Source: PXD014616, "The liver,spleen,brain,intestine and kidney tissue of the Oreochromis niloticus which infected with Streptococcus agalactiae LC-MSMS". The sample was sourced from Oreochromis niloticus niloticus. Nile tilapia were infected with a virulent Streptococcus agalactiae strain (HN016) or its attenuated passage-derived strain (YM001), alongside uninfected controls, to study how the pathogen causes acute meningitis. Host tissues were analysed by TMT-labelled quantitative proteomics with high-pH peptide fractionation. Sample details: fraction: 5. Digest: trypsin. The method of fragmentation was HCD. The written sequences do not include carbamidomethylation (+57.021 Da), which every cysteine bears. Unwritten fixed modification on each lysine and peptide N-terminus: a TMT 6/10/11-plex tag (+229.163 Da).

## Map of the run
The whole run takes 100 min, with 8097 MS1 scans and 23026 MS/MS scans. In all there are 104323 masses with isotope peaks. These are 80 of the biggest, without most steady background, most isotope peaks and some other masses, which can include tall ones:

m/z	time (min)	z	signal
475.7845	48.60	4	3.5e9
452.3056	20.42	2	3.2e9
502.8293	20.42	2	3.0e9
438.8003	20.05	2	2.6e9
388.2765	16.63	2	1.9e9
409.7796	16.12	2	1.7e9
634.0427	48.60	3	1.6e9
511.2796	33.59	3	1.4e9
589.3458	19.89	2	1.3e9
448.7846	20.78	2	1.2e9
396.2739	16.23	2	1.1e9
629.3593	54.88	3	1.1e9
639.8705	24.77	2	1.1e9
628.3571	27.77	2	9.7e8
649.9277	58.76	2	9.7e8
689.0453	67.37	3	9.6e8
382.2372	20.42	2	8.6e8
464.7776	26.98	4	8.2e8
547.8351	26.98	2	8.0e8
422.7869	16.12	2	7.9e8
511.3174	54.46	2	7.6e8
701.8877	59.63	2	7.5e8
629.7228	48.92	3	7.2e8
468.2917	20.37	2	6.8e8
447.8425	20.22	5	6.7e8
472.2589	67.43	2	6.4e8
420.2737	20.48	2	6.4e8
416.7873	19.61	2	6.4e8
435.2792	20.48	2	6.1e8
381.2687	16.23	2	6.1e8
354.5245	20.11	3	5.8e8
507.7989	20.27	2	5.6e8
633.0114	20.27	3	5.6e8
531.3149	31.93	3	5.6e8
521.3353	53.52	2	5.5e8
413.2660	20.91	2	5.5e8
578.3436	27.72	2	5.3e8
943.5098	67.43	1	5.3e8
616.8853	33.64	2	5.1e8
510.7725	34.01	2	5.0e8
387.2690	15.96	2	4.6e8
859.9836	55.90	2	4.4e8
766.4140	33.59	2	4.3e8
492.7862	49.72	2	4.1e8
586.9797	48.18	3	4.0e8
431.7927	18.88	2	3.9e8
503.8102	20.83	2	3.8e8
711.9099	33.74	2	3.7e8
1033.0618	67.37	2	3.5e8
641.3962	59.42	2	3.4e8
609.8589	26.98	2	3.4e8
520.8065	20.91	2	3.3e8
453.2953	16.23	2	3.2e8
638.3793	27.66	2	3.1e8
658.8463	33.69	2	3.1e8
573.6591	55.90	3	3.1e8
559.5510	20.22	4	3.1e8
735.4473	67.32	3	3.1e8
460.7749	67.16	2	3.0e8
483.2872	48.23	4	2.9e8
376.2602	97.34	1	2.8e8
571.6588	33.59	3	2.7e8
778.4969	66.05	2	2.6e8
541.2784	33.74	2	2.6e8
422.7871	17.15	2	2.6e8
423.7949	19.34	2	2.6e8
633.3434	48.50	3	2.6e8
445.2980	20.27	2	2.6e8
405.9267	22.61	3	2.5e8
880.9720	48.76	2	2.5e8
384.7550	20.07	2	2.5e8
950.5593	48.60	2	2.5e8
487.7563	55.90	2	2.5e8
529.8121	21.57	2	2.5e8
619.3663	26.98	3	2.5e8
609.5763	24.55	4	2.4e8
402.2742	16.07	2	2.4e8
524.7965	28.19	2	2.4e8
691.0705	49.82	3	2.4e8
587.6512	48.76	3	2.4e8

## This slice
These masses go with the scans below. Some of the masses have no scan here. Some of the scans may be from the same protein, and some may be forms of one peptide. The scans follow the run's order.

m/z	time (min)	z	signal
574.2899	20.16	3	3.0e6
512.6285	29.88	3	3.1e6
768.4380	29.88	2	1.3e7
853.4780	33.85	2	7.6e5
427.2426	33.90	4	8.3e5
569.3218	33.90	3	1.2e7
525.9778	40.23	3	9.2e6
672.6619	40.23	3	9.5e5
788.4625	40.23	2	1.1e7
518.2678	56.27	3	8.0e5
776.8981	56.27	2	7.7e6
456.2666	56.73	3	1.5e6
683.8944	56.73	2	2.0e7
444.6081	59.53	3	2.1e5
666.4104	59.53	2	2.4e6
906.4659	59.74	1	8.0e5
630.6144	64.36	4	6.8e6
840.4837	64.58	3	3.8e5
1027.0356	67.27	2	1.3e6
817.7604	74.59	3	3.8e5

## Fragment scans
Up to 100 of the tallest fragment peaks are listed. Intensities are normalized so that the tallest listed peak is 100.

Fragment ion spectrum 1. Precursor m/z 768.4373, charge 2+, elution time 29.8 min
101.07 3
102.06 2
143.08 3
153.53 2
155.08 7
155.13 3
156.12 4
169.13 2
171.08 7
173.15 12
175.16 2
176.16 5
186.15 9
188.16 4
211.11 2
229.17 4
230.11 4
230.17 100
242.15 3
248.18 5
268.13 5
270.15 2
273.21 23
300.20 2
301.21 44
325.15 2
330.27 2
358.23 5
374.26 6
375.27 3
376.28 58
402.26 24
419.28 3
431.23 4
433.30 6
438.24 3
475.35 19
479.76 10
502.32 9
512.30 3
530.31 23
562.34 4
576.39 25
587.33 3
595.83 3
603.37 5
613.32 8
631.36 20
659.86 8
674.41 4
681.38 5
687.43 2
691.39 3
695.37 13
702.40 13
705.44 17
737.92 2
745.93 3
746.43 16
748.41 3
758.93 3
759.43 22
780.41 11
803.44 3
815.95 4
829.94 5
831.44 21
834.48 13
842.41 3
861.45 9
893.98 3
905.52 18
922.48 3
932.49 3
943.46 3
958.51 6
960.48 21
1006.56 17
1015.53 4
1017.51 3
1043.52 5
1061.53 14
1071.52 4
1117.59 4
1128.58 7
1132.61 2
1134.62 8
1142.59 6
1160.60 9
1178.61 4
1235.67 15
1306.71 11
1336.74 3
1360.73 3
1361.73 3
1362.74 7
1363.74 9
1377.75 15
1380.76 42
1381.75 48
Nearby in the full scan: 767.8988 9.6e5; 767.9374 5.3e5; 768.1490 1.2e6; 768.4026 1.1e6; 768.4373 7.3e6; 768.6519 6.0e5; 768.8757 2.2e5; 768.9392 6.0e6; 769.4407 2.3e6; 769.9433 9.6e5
Suggested sequence: ATQTAEETVK
Conf.: 99%
Close rivals: none
Assignments: imm Q at 101.07, imm E at 102.06, internal TQ at 230.11, tag ion at 230.17, a1 at 273.21, b1 at 301.21, a2 at 374.26, y1 at 376.28, b2 at 402.26, y2 at 475.35, a3 at 502.32, b3-H2O at 512.30, b3 at 530.31, y3 at 576.39, a4 at 603.37, b4 at 631.36, a5 at 674.41, y4-H2O at 687.43, b5 at 702.40, y4 at 705.44, prec-H2O^2+ at 759.43, a6 at 803.44, b6 at 831.44, y5 at 834.48, y6 at 905.52, a7 at 932.49, b7-NH3 at 943.46, b7 at 960.48, y7 at 1006.56, b8-H2O at 1043.52, b8 at 1061.53, y8-NH3 at 1117.59, a9 at 1132.61, y8 at 1134.62, b9-H2O at 1142.59, b9 at 1160.60, y9 at 1235.67

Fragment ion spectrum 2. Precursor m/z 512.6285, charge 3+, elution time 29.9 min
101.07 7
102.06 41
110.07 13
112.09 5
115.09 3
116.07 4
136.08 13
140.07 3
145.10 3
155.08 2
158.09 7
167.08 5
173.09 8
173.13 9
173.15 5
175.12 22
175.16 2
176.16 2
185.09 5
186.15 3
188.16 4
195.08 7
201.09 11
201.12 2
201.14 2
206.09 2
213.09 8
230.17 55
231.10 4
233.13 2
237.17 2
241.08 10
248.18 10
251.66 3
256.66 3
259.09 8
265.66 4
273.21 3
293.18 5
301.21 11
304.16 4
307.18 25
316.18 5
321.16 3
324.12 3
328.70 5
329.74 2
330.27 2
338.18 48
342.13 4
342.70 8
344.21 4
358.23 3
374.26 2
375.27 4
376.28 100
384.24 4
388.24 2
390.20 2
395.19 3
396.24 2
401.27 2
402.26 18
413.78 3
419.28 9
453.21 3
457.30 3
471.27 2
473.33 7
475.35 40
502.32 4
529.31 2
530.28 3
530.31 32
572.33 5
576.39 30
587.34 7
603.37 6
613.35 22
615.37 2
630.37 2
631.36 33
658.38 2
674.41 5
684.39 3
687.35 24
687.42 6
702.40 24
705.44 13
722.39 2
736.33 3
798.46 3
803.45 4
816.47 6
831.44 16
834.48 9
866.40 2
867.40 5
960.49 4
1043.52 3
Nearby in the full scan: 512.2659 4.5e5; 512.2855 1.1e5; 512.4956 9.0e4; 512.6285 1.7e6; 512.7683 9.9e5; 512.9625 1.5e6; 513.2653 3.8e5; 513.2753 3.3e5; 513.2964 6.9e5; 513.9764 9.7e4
The same neutral mass as scan 1, at another charge and at about the same time. The peaks in common include that scan's b5, b6, b7, y1, y2, y3, y4 and y5.
Suggested sequence: ATQTAEETVK
Conf.: 99%
Close rivals: none
Assignments: imm Q at 101.07, imm E at 102.06, internal TA-CO at 145.10, internal TA-H2O at 155.08, internal TA at 173.09, internal TV-CO at 173.13, internal AE at 201.09, internal TV at 201.12, internal ET-H2O at 213.09, tag ion at 230.17, internal ET at 231.10, internal EE-H2O at 241.08, internal EE at 259.09, a1 at 273.21, b1 at 301.21, y4-H2O^2+ at 344.21, a2 at 374.26, y1 at 376.28, b2-H2O at 384.24, b2 at 402.26, y2 at 475.35, a3 at 502.32, b3 at 530.31, y3 at 576.39, a4 at 603.37, b4-H2O at 613.35, b4 at 631.36, a5 at 674.41, b5-H2O at 684.39, y4-H2O at 687.42, b5 at 702.40, y4 at 705.44, a6 at 803.45, y5-H2O at 816.47, b6 at 831.44, y5 at 834.48, b7 at 960.49, b8-H2O at 1043.52

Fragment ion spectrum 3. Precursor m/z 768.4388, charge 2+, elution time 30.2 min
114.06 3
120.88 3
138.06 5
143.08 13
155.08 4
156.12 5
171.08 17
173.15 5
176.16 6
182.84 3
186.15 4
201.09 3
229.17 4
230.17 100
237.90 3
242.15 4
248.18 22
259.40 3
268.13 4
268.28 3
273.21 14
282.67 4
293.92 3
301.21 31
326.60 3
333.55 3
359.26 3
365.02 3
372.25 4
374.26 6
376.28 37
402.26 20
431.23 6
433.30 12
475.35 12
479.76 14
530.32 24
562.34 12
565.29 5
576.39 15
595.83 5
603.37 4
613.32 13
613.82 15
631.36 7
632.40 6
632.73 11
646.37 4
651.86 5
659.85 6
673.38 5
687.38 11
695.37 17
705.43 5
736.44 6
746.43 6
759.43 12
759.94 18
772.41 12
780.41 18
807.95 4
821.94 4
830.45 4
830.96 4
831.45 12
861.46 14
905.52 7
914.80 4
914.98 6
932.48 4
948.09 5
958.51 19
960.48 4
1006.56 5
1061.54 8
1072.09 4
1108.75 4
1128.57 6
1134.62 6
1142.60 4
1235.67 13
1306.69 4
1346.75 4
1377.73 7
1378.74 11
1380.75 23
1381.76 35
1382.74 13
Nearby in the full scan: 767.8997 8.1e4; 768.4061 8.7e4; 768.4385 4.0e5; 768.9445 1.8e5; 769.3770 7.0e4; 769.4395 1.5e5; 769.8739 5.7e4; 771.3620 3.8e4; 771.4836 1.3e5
The same neutral mass as scan 2, in a different charge state and at about the same time. The peaks in common include scan 2's b2, b3, b4, b6, y1, y2, y3 and y4.
Suggested sequence: ATQTAEETVK
Conf.: 99%
Close rivals: none
Assignments: tag ion at 230.17, a1 at 273.21, b1 at 301.21, a2 at 374.26, y1 at 376.28, b2 at 402.26, y2 at 475.35, b3 at 530.32, y3 at 576.39, a4 at 603.37, b4 at 631.36, y4 at 705.43, prec-H2O^2+ at 759.43, prec-H2O^2+ iso1 at 759.94, b6 at 831.45, y6 at 905.52, y7 at 1006.56, b8 at 1061.54, y8 at 1134.62, b9-H2O at 1142.60, y9 at 1235.67

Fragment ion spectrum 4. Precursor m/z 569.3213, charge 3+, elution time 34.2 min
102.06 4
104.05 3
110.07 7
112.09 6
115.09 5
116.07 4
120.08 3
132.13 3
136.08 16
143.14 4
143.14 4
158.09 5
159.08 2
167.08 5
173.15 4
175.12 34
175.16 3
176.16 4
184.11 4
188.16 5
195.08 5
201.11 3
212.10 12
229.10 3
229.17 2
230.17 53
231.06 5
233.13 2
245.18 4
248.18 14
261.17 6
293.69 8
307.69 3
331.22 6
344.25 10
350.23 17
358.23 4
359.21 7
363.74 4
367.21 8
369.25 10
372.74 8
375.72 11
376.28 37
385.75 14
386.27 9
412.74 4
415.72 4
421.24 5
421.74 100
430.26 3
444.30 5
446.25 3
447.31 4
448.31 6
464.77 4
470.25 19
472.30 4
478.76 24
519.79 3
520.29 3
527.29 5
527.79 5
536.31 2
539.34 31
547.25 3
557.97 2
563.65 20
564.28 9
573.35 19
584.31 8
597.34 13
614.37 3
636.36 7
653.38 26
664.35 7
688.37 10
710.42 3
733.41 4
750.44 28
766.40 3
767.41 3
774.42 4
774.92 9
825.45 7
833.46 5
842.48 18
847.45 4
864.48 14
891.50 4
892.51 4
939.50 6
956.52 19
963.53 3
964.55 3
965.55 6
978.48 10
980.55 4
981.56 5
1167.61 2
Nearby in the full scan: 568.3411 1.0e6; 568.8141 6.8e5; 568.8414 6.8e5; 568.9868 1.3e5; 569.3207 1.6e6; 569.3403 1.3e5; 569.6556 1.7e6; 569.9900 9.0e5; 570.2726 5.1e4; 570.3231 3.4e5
Suggested sequence: RPMIDNPNYK
Conf.: 99%
Close rivals: none
Assignments: imm M at 104.05, imm R-NH3 at 112.09, imm Y at 136.08, internal NP-CO at 184.11, internal PM-CO at 201.11, internal NP at 212.10, internal PM at 229.10, tag ion at 230.17, b3^2+ at 307.69, y4-NH3^2+ at 367.21, y4^2+ at 375.72, y1 at 376.28, b1 at 386.27, b5-H2O^2+ at 412.74, b5^2+ at 421.74, b6-NH3^2+ at 470.25, b6^2+ at 478.76, b7^2+ at 527.29, b7^2+ iso1 at 527.79, y2 at 539.34, prec-NH3^3+ at 563.65, b8^2+ at 584.31, b3-NH3 at 597.34, b3 at 614.37, y3-NH3 at 636.36, y3 at 653.38, b4-NH3 at 710.42, y4-NH3 at 733.41, y4 at 750.44, b5-NH3 at 825.45, b5 at 842.48, y5-NH3 at 847.45, y5 at 864.48, b6-NH3 at 939.50, b6 at 956.52, b8 at 1167.61

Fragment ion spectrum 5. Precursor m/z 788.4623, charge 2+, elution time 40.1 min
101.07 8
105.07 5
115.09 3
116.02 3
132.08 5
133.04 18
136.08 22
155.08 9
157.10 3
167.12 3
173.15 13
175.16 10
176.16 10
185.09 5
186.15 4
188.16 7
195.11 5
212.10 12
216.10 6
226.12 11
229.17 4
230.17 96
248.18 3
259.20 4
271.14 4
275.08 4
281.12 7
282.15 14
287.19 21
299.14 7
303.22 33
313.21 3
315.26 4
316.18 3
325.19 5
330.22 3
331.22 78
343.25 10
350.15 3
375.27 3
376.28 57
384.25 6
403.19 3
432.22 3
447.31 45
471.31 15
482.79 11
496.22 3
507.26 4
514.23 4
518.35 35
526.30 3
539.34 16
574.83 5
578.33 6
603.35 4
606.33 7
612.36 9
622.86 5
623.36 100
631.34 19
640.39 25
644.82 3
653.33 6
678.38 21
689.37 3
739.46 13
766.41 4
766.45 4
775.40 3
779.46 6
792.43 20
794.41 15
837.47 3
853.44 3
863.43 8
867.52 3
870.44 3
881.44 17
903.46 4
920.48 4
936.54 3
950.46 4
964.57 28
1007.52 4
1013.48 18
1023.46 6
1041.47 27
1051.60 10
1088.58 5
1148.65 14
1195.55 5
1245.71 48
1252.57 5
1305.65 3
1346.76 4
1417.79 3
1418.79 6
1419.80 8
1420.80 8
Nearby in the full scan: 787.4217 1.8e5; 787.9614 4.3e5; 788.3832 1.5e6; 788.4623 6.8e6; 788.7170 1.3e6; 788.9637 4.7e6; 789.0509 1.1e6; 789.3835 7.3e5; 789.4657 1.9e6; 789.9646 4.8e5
Suggested sequence: TPPSPQVTYK
Conf.: 99%
Close rivals: none
Assignments: imm Q at 101.07, imm Y at 136.08, internal PS-CO at 157.10, internal PP-CO at 167.12, internal PS at 185.09, internal PP at 195.11, internal PQ at 226.12, tag ion at 230.17, internal PPS at 282.15, a1 at 303.22, internal PQV at 325.19, b1 at 331.22, y1 at 376.28, y6^2+ at 482.79, internal PPSPQ at 507.26, y7^2+ at 526.30, y2 at 539.34, y8^2+ at 574.83, internal PPSPQV at 606.33, b4 at 612.36, y9^2+ at 623.36, y3 at 640.39, y4 at 739.46, prec-H2O^2+ at 779.46, b6 at 837.47, y5 at 867.52, b7 at 936.54, y6 at 964.57, y7 at 1051.60, y8 at 1148.65, y9 at 1245.71

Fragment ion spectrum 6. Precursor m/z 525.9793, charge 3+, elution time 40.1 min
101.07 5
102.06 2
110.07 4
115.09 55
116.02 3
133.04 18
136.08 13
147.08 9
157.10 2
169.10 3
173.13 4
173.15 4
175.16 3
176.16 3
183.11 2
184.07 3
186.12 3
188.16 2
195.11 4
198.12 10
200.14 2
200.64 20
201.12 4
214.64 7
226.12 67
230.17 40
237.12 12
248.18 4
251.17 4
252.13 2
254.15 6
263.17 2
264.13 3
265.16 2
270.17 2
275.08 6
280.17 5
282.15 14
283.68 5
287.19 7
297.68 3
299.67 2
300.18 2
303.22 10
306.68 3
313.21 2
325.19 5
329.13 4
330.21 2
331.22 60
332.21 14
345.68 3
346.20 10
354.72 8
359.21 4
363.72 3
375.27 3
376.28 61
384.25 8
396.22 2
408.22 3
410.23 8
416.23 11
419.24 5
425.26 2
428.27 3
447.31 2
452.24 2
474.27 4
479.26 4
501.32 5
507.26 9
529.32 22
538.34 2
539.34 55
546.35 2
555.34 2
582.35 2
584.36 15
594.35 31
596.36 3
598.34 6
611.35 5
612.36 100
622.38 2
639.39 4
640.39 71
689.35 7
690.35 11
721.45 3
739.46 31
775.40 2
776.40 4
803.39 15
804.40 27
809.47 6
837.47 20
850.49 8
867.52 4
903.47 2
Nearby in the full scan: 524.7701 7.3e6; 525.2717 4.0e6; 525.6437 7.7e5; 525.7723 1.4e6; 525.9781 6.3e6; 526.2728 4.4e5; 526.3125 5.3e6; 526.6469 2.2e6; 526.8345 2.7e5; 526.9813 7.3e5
Same neutral mass as scan 5, at another charge and at about the same time. The peaks in common include that scan's b1, b4, b6, y1, y2, y3, y4 and y5.
Suggested sequence: TPPSPQVTYK
Conf.: 99%
Close rivals: none
Assignments: imm Q at 101.07, imm Y at 136.08, internal VT-CO at 173.13, internal VT-H2O at 183.11, internal PP at 195.11, internal PQ-CO at 198.12, internal VT at 201.12, internal PQ at 226.12, tag ion at 230.17, internal PPS-H2O at 264.13, y2^2+ at 270.17, internal PPS at 282.15, a1 at 303.22, internal PQV at 325.19, b1 at 331.22, y1 at 376.28, y5-H2O^2+ at 425.26, b2 at 428.27, y6-NH3^2+ at 474.27, internal PPSPQ at 507.26, y2 at 539.34, a4 at 584.36, b4-H2O at 594.35, b4 at 612.36, y3-H2O at 622.38, y3 at 640.39, y4-H2O at 721.45, y4 at 739.46, a6 at 809.47, b6 at 837.47, y5-NH3 at 850.49, y5 at 867.52

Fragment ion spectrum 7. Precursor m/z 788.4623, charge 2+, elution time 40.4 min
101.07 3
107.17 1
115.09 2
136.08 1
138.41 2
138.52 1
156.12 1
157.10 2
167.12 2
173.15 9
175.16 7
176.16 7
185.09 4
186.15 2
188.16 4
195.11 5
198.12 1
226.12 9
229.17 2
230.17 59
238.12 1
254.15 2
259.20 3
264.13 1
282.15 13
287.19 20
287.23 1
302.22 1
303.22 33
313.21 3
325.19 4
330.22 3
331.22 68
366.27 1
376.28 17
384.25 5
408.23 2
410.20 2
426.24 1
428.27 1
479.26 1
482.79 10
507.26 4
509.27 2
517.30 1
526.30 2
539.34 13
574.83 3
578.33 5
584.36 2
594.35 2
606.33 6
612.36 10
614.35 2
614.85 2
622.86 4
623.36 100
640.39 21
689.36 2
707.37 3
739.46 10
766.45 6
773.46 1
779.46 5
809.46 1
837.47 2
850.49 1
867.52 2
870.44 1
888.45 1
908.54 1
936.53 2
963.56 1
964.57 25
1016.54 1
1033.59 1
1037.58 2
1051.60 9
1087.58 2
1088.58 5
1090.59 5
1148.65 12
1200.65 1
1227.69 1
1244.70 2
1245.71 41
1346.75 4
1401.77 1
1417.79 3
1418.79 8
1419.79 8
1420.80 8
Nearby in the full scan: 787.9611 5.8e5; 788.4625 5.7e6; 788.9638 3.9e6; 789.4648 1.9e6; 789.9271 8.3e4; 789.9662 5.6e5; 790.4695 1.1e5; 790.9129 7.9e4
Same precursor as scan 5 and at about the same time. Recurring here: scan 5's y6, y6^2+, y7, y7^2+, y8, y8^2+, y9 and y9^2+.
Suggested sequence: TPPSPQVTYK
Conf.: 99%
Close rivals: none
Assignments: imm Q at 101.07, imm Y at 136.08, internal PS-CO at 157.10, internal PP-CO at 167.12, internal PS at 185.09, internal PP at 195.11, internal PQ-CO at 198.12, internal PQ at 226.12, tag ion at 230.17, internal PPS-H2O at 264.13, internal PPS at 282.15, a1 at 303.22, internal PQV at 325.19, b1 at 331.22, y1 at 376.28, internal PSPQ at 410.20, internal PQVT at 426.24, b2 at 428.27, y6^2+ at 482.79, internal PPSPQ at 507.26, internal PSPQV at 509.27, y7-H2O^2+ at 517.30, y7^2+ at 526.30, y2 at 539.34, y8^2+ at 574.83, a4 at 584.36, b4-H2O at 594.35, internal PPSPQV at 606.33, b4 at 612.36, y9-H2O^2+ at 614.35, y9-NH3^2+ at 614.85, y9^2+ at 623.36, y3 at 640.39, y4 at 739.46, prec-H2O^2+ at 779.46, b6 at 837.47, y5-NH3 at 850.49, y5 at 867.52, a7 at 908.54, b7 at 936.53, y6 at 964.57, y7-H2O at 1033.59, b8 at 1037.58, y7 at 1051.60, y8 at 1148.65, b9 at 1200.65, y9-H2O at 1227.69, y9 at 1245.71

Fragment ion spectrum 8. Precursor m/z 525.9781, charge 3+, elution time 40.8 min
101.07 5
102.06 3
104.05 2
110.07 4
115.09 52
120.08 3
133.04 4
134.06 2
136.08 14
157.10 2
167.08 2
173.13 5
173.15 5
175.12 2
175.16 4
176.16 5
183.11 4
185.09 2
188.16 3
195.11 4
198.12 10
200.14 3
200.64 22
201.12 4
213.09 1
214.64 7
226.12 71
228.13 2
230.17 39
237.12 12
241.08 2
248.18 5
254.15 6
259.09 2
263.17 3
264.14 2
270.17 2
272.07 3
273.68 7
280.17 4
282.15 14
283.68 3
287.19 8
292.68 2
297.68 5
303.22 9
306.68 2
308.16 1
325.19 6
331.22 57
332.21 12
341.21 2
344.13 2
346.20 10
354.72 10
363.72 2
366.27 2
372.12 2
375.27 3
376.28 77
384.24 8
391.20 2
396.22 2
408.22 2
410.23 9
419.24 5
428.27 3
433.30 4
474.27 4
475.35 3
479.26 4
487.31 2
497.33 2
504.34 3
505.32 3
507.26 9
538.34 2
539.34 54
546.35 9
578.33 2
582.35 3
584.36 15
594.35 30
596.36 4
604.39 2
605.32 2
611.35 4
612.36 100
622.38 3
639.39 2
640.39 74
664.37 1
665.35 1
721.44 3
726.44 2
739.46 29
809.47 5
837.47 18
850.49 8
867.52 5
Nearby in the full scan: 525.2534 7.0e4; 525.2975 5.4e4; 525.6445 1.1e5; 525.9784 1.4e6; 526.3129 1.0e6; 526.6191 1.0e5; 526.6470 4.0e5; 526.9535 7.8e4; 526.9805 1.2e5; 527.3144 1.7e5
The same neutral mass as scan 5, in a different charge state. Shared peaks include scan 5's b1, b4, b6, y1, y2, y3, y4 and y5.
Suggested sequence: TPPSPQVTYK
Conf.: 99%
Close rivals: none
Assignments: imm Q at 101.07, imm Y at 136.08, internal PS-CO at 157.10, internal PS-H2O at 167.08, internal VT-CO at 173.13, internal VT-H2O at 183.11, internal PS at 185.09, internal PP at 195.11, internal PQ-CO at 198.12, internal QV-CO at 200.14, internal VT at 201.12, internal PQ at 226.12, internal QV at 228.13, tag ion at 230.17, internal PPS-H2O at 264.14, y2^2+ at 270.17, internal PPS at 282.15, a1 at 303.22, internal PQV at 325.19, b1 at 331.22, y1 at 376.28, b2 at 428.27, y6-NH3^2+ at 474.27, a3 at 497.33, internal PPSPQ at 507.26, y2 at 539.34, a4 at 584.36, b4-H2O at 594.35, b4 at 612.36, y3-H2O at 622.38, y3 at 640.39, y4-H2O at 721.44, y4 at 739.46, a6 at 809.47, b6 at 837.47, y5-NH3 at 850.49, y5 at 867.52

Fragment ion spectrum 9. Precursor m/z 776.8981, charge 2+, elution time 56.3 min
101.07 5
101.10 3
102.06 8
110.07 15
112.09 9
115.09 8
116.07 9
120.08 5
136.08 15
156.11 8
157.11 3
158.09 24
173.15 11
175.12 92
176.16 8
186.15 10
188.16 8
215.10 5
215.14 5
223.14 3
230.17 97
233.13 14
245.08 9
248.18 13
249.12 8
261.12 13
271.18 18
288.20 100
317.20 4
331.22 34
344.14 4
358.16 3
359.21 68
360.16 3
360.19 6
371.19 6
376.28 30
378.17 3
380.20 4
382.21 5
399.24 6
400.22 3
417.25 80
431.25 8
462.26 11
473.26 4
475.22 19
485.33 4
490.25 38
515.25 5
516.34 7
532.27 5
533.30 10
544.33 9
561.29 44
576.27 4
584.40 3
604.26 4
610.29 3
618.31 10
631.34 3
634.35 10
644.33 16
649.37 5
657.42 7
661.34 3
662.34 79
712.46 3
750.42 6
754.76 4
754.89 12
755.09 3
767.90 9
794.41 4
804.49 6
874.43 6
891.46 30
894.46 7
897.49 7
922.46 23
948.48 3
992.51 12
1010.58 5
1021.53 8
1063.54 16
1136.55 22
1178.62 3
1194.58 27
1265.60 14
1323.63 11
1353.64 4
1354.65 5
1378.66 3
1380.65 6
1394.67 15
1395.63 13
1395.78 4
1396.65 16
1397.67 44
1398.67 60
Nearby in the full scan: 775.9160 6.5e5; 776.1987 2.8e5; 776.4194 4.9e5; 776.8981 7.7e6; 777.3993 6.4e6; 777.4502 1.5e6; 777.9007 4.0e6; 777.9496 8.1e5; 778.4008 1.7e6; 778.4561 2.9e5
Suggested sequence: EMATPYVDELR
Conf.: 99%
Close rivals: none
Assignments: imm E at 102.06, imm R-NH3 at 112.09, imm Y at 136.08, y1-H2O at 157.11, y1-NH3 at 158.09, y1 at 175.12, internal VD at 215.10, tag ion at 230.17, internal PY-CO at 233.13, internal DE at 245.08, internal PY at 261.12, y2-NH3 at 271.18, y2 at 288.20, a1 at 331.22, internal VDE at 344.14, internal DEL at 358.16, b1 at 359.21, internal PYV at 360.19, internal YVD at 378.17, y3-H2O at 399.24, y3-NH3 at 400.22, y3 at 417.25, a2 at 462.26, internal PYVD at 475.22, b2 at 490.25, y4-NH3 at 515.25, y4 at 532.27, a3 at 533.30, b3 at 561.29, internal PYVDE at 604.26, y5 at 631.34, a4 at 634.35, b4-H2O at 644.33, b4 at 662.34, prec-H2O^2+ at 767.90, y6 at 794.41, y7-NH3 at 874.43, y7 at 891.46, a6 at 894.46, b6 at 922.46, y8 at 992.51, b7 at 1021.53, y9 at 1063.54, b8 at 1136.55, y10 at 1194.58, b9 at 1265.60

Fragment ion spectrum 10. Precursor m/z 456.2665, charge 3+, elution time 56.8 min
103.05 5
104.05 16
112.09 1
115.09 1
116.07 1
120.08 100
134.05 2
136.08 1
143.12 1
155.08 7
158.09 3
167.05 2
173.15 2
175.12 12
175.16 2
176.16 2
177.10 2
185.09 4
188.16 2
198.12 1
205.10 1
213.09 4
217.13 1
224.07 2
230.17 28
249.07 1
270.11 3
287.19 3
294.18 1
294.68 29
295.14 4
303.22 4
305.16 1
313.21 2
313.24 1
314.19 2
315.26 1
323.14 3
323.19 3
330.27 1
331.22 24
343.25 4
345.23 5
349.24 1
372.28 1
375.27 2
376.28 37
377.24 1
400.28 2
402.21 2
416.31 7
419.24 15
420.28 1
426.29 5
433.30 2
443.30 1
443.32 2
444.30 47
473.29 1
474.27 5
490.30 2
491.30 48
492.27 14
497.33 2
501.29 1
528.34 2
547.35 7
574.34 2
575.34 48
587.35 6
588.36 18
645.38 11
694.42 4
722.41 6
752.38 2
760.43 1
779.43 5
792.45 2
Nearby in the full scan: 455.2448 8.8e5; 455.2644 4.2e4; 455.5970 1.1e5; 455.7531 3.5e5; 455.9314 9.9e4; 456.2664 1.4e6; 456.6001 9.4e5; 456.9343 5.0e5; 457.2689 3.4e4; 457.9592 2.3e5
Suggested sequence: TIMFGPDK
Conf.: 99%
Close rivals: none
Assignments: imm M at 104.05, imm F at 120.08, internal GP at 155.08, internal FG-CO at 177.10, internal PD-CO at 185.09, internal FG at 205.10, internal PD at 213.09, tag ion at 230.17, internal GPD at 270.11, y3^2+ at 294.68, a1 at 303.22, y4-H2O^2+ at 314.19, y4^2+ at 323.19, b1 at 331.22, y1 at 376.28, a2 at 416.31, b2-H2O at 426.29, b2 at 444.30, y2-H2O at 473.29, y2 at 491.30, a3 at 547.35, b3 at 575.34, y3 at 588.36, y4 at 645.38, a4 at 694.42, b4 at 722.41, b5 at 779.43, y5 at 792.45

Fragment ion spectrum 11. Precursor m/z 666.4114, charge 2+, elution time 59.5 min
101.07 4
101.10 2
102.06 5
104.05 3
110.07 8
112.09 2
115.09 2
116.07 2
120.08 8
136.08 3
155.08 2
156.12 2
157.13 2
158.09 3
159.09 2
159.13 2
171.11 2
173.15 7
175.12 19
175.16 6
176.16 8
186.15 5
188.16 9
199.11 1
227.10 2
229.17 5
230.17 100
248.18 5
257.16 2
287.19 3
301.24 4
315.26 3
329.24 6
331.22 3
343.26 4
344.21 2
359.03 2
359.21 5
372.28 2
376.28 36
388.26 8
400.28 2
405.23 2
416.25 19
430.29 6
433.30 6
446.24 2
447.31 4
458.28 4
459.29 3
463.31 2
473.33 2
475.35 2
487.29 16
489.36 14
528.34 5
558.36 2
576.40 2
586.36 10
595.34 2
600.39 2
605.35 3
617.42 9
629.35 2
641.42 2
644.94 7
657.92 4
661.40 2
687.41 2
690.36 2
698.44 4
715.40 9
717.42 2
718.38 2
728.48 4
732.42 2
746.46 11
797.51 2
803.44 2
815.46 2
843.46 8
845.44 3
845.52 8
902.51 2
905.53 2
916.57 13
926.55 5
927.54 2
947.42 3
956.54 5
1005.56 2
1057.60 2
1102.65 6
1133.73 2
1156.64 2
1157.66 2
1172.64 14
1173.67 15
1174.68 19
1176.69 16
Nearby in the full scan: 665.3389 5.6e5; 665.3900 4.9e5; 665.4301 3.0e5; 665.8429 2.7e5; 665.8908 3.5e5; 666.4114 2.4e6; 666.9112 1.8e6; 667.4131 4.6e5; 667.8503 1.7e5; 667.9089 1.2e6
Suggested sequence: WAVEQLK
Conf.: 99%
Close rivals: none
Assignments: imm Q at 101.07, imm E at 102.06, imm W at 159.09, tag ion at 230.17, y1 at 376.28, a1 at 388.26, b1 at 416.25, a2 at 459.29, b2 at 487.29, y2 at 489.36, a3 at 558.36, b3 at 586.36, y3-NH3 at 600.39, y3 at 617.42, a4 at 687.41, b4 at 715.40, y4 at 746.46, a5 at 815.46, b5 at 843.46, y5 at 845.52, y6 at 916.57, b6 at 956.54
Probably mixed in: GLQIGVEMVR, charge 2, m/z 665.89; its peaks: y1 at 175.12, b2 at 400.28, y3 at 405.23, b3 at 528.34, b4 at 641.42, y6 at 690.36, b5 at 698.44, b6 at 797.51, b7 at 926.55, b8 at 1057.60

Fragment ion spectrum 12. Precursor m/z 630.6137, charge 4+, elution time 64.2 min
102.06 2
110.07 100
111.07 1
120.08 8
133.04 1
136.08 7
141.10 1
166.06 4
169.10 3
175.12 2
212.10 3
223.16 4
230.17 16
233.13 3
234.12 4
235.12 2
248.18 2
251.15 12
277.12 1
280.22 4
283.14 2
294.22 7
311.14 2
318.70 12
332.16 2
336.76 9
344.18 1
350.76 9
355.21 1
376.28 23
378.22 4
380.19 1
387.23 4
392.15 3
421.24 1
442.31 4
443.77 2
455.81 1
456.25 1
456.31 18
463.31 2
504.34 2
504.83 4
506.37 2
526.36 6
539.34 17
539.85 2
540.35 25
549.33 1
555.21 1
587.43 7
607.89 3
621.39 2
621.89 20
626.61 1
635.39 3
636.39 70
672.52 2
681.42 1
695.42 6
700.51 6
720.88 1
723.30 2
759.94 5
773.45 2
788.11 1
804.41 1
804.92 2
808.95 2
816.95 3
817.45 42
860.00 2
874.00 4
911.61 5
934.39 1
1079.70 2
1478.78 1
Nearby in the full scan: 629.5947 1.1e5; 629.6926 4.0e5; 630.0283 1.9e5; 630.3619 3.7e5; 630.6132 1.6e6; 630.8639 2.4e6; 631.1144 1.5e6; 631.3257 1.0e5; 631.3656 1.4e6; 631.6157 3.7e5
Suggested sequence: KIPNPAYFEDLHPYK
Conf.: 99%
Close rivals: none
Assignments: imm E at 102.06, imm H at 110.07, imm F at 120.08, imm Y at 136.08, internal PA-CO at 141.10, internal PA at 169.10, internal PN at 212.10, internal LH-CO at 223.16, tag ion at 230.17, internal HP at 235.12, internal LH at 251.15, internal FE at 277.12, internal YF-CO at 283.14, b1^2+ at 294.22, internal YF at 311.14, y3^2+ at 318.70, internal PAY at 332.16, b2^2+ at 350.76, y1 at 376.28, internal PNPA at 380.19, y4^2+ at 387.23, internal FED at 392.15, y5^2+ at 443.77, b4^2+ at 456.31, b5^2+ at 504.83, y2 at 539.34, b6^2+ at 540.35, internal YFED at 555.21, b1 at 587.43, b7^2+ at 621.89, y3 at 636.39, a2 at 672.52, b8^2+ at 695.42, b2 at 700.51, y9^2+ at 720.88, internal PAYFED at 723.30, b9^2+ at 759.94, y4 at 773.45, y11^2+ at 804.92, b10-NH3^2+ at 808.95, b10^2+ at 817.45, b11^2+ at 874.00, b4 at 911.61, b6 at 1079.70

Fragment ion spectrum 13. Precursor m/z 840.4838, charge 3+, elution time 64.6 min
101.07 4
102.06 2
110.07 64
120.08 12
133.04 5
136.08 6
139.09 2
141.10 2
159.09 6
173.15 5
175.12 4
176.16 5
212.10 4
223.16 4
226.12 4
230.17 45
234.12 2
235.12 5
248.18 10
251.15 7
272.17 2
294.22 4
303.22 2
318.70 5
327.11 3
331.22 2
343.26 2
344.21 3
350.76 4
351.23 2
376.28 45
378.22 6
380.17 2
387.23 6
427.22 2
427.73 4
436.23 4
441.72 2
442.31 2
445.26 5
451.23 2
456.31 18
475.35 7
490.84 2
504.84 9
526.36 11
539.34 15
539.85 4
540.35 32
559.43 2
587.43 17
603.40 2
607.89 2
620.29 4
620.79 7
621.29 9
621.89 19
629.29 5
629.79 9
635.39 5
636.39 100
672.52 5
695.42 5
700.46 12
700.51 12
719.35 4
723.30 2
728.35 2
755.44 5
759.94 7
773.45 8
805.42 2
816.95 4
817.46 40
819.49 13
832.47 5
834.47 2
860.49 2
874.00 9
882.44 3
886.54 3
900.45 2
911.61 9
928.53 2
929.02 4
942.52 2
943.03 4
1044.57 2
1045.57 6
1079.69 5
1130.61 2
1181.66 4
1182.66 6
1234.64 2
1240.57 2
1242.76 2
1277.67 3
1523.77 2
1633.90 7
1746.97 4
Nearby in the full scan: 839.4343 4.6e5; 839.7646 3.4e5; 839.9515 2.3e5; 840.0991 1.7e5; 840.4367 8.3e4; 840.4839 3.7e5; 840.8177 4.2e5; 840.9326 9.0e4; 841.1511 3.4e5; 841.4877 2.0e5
The same neutral mass as scan 12, at another charge and at about the same time. The peaks in common include scan 12's b10^2+, b11^2+, y1, y2, y3, y3^2+, y4 and y4^2+.
Suggested sequence: KIPNPAYFEDLHPYK
Conf.: 99%
Close rivals: none
Assignments: imm E at 102.06, imm H at 110.07, imm F at 120.08, imm Y at 136.08, internal PN at 212.10, internal LH-CO at 223.16, tag ion at 230.17, internal HP at 235.12, internal LH at 251.15, b1^2+ at 294.22, y3^2+ at 318.70, b2^2+ at 350.76, y1 at 376.28, y4^2+ at 387.23, b4^2+ at 456.31, b5^2+ at 504.84, y2 at 539.34, b6^2+ at 540.35, a1 at 559.43, b1 at 587.43, b7^2+ at 621.89, y3 at 636.39, a2 at 672.52, b8^2+ at 695.42, internal PAYFED at 723.30, y4-H2O at 755.44, b9^2+ at 759.94, y4 at 773.45, b10^2+ at 817.46, b11^2+ at 874.00, y5 at 886.54, b4 at 911.61, b12^2+ at 942.52, b12^2+ iso1 at 943.03, b6 at 1079.69, y7 at 1130.61, b7 at 1242.76, y8 at 1277.67, b10 at 1633.90

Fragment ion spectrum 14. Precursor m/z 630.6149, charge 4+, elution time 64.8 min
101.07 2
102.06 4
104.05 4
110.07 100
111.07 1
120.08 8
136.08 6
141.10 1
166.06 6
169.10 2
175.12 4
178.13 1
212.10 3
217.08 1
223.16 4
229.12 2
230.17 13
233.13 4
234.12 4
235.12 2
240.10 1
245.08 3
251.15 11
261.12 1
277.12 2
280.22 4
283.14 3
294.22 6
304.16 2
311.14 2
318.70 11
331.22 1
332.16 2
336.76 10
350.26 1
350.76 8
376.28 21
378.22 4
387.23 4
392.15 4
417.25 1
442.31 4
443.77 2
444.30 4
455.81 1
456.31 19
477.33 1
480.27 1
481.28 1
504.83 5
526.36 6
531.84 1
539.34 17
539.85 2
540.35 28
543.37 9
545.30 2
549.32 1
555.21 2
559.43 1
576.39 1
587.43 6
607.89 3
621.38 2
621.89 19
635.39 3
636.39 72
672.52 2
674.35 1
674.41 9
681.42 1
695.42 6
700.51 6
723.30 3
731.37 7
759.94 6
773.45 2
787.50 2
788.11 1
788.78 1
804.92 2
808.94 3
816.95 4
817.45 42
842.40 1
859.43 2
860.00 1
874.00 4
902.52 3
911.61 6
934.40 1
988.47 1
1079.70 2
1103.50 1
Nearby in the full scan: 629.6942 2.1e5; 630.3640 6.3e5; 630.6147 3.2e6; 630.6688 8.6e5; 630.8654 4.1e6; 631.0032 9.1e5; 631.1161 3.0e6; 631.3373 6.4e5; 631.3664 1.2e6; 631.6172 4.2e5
The same neutral mass as scan 13, in a different charge state and at about the same time. Recurring here: scan 13's b10^2+, b11^2+, y1, y2, y3, y3^2+, y4 and y4^2+.
Suggested sequence: KIPNPAYFEDLHPYK
Conf.: 99%
Close rivals: none
Assignments: imm E at 102.06, imm H at 110.07, imm F at 120.08, imm Y at 136.08, internal PA-CO at 141.10, internal PA at 169.10, internal PN at 212.10, internal ED-CO at 217.08, internal LH-CO at 223.16, internal DL at 229.12, tag ion at 230.17, internal PY-CO at 233.13, internal HP at 235.12, internal ED at 245.08, internal LH at 251.15, internal PY at 261.12, internal FE at 277.12, internal YF-CO at 283.14, b1^2+ at 294.22, internal YF at 311.14, y3^2+ at 318.70, internal PAY at 332.16, b2^2+ at 350.76, y1 at 376.28, y4^2+ at 387.23, internal FED at 392.15, y5^2+ at 443.77, b4^2+ at 456.31, b5^2+ at 504.83, b6-NH3^2+ at 531.84, y2 at 539.34, b6^2+ at 540.35, internal YFED at 555.21, a1 at 559.43, b1 at 587.43, b7^2+ at 621.89, y3 at 636.39, a2 at 672.52, b8^2+ at 695.42, b2 at 700.51, internal PAYFED at 723.30, b9^2+ at 759.94, y4 at 773.45, y11^2+ at 804.92, b10-NH3^2+ at 808.94, b10^2+ at 817.45, b11^2+ at 874.00, b4 at 911.61, b6 at 1079.70

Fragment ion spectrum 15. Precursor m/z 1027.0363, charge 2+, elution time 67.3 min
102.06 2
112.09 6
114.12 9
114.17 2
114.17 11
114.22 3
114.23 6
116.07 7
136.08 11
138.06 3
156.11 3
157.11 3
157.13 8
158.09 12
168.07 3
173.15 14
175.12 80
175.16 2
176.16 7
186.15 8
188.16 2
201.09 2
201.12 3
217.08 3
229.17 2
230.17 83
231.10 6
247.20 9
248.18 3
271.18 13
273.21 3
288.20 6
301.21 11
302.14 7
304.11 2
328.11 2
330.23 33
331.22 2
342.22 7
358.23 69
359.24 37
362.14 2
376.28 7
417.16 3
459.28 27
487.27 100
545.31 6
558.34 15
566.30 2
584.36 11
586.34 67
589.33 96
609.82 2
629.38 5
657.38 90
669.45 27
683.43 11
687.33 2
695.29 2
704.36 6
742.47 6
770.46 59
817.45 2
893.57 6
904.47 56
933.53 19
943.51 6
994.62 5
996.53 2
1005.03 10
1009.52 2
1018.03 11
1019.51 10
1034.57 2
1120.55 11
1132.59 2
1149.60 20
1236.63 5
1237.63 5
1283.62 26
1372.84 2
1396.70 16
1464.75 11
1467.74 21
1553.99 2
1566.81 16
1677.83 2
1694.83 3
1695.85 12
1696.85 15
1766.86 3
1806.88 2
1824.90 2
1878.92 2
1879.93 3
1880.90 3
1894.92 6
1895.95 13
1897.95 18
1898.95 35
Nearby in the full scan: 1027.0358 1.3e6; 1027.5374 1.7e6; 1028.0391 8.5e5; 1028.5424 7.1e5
Suggested sequence: QEVAIYTDSLDTEALR
Conf.: 99%
Close rivals: none
Assignments: imm E at 102.06, imm R-NH3 at 112.09, imm Y at 136.08, y1-H2O at 157.11, y1-NH3 at 158.09, y1 at 175.12, internal EA at 201.09, internal SL at 201.12, internal TD at 217.08, tag ion at 230.17, internal TE at 231.10, y2-NH3 at 271.18, y2 at 288.20, internal TEA at 302.14, internal TDS at 304.11, a1 at 330.23, y3-NH3 at 342.22, b1 at 358.23, y3 at 359.24, internal DTEA at 417.16, a2 at 459.28, b2 at 487.27, a3 at 558.34, b3 at 586.34, y5 at 589.33, a4 at 629.38, b4 at 657.38, y6-NH3 at 687.33, y6 at 704.36, a5 at 742.47, b5 at 770.46, y7 at 817.45, y8 at 904.47, b6 at 933.53, prec-H2O^2+ at 1018.03, y9 at 1019.51, b7 at 1034.57, y10 at 1120.55, b8-NH3 at 1132.59, b8 at 1149.60, b9 at 1236.63, b9 iso1 at 1237.63, y11 at 1283.62, y12 at 1396.70, b11 at 1464.75, y13 at 1467.74, y14 at 1566.81, b13 at 1694.83, y15 at 1695.85, y15 iso1 at 1696.85

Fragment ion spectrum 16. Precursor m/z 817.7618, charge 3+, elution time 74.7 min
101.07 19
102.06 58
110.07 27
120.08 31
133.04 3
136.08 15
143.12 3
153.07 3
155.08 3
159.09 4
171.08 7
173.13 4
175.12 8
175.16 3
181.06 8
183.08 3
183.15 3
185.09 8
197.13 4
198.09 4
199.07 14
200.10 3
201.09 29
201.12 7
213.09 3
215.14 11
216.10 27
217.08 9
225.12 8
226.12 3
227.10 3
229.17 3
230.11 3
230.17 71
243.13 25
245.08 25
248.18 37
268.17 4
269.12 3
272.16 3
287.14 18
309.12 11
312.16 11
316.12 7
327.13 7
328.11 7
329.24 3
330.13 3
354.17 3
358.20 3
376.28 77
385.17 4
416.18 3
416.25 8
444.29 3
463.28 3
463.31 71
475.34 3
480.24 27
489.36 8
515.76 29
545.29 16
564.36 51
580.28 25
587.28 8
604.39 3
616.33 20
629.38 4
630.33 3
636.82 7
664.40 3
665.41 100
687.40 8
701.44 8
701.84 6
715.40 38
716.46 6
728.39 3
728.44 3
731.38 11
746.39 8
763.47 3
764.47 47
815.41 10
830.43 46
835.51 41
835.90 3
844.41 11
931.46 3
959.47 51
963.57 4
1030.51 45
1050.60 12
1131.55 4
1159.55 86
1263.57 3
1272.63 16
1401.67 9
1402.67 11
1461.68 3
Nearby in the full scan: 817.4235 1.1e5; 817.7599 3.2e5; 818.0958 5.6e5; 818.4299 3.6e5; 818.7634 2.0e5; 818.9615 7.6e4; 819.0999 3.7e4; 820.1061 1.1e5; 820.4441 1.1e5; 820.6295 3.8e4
Suggested sequence: WEAVDEAELESQAVTTSK
Conf.: 99%
Close rivals: none
Assignments: imm Q at 101.07, imm E at 102.06, imm W at 159.09, internal VT-CO at 173.13, internal EA-H2O at 183.08, internal SQ-H2O at 198.09, internal ES-H2O at 199.07, internal QA at 200.10, internal EA at 201.09, internal VT at 201.12, internal EL-CO at 215.14, internal SQ at 216.10, internal ES at 217.08, internal EL-H2O at 225.12, tag ion at 230.17, internal EL at 243.13, internal DE at 245.08, internal SQA-H2O at 269.12, internal AVT at 272.16, internal SQA at 287.14, internal DEA at 316.12, internal EAE at 330.13, y1 at 376.28, internal ESQA at 416.18, b1 at 416.25, y2 at 463.31, b2 at 545.29, y3 at 564.36, b3 at 616.33, y4 at 665.41, b4 at 715.40, y5 at 764.47, b5 at 830.43, y6 at 835.51, b6 at 959.47, y7 at 963.57, b7 at 1030.51, y8 at 1050.60, a8 at 1131.55, b8 at 1159.55, b9 at 1272.63, b10 at 1401.67, b10 iso1 at 1402.67

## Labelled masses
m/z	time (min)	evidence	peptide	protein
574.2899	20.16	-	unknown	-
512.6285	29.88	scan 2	ATQTAEETVK	apoa4b.2
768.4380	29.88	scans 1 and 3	ATQTAEETVK	apoa4b.2
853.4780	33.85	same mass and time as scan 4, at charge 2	RPMIDNPNYK	CANX
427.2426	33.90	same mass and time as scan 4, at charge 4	RPMIDNPNYK	CANX
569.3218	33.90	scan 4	RPMIDNPNYK	CANX
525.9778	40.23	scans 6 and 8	TPPSPQVTYK	CANX
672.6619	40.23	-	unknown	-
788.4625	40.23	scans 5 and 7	TPPSPQVTYK	CANX
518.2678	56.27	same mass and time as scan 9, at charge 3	EMATPYVDELR	apoa4b.2
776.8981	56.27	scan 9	EMATPYVDELR	apoa4b.2
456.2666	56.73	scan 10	TIMFGPDK	CANX
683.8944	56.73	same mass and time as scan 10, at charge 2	TIMFGPDK	CANX
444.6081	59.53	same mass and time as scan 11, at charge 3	WAVEQLK	a variant or close relative of CANX
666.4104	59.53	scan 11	WAVEQLK	a variant or close relative of CANX
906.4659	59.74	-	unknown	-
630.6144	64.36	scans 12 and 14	KIPNPAYFEDLHPYK	CANX
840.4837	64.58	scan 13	KIPNPAYFEDLHPYK	CANX
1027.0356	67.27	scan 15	QEVAIYTDSLDTEALR	apoa4b.2
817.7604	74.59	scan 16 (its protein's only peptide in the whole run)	WEAVDEAELESQAVTTSK	U2SURP (rests on one peptide)

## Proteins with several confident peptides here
- Scans 1, 2, 3, 9 and 15: 3 peptides of Putative apolipoprotein A4b (apoa4b.2, I3KGU7). These scans cover residues 43-52, 138-153 and 220-230 of its 255 residues.
- Scans 4, 5, 6, 7, 8, 10, 11, 12, 13 and 14: 5 peptides of Calnexin (CANX, A0A669E4A1) or of its close relatives.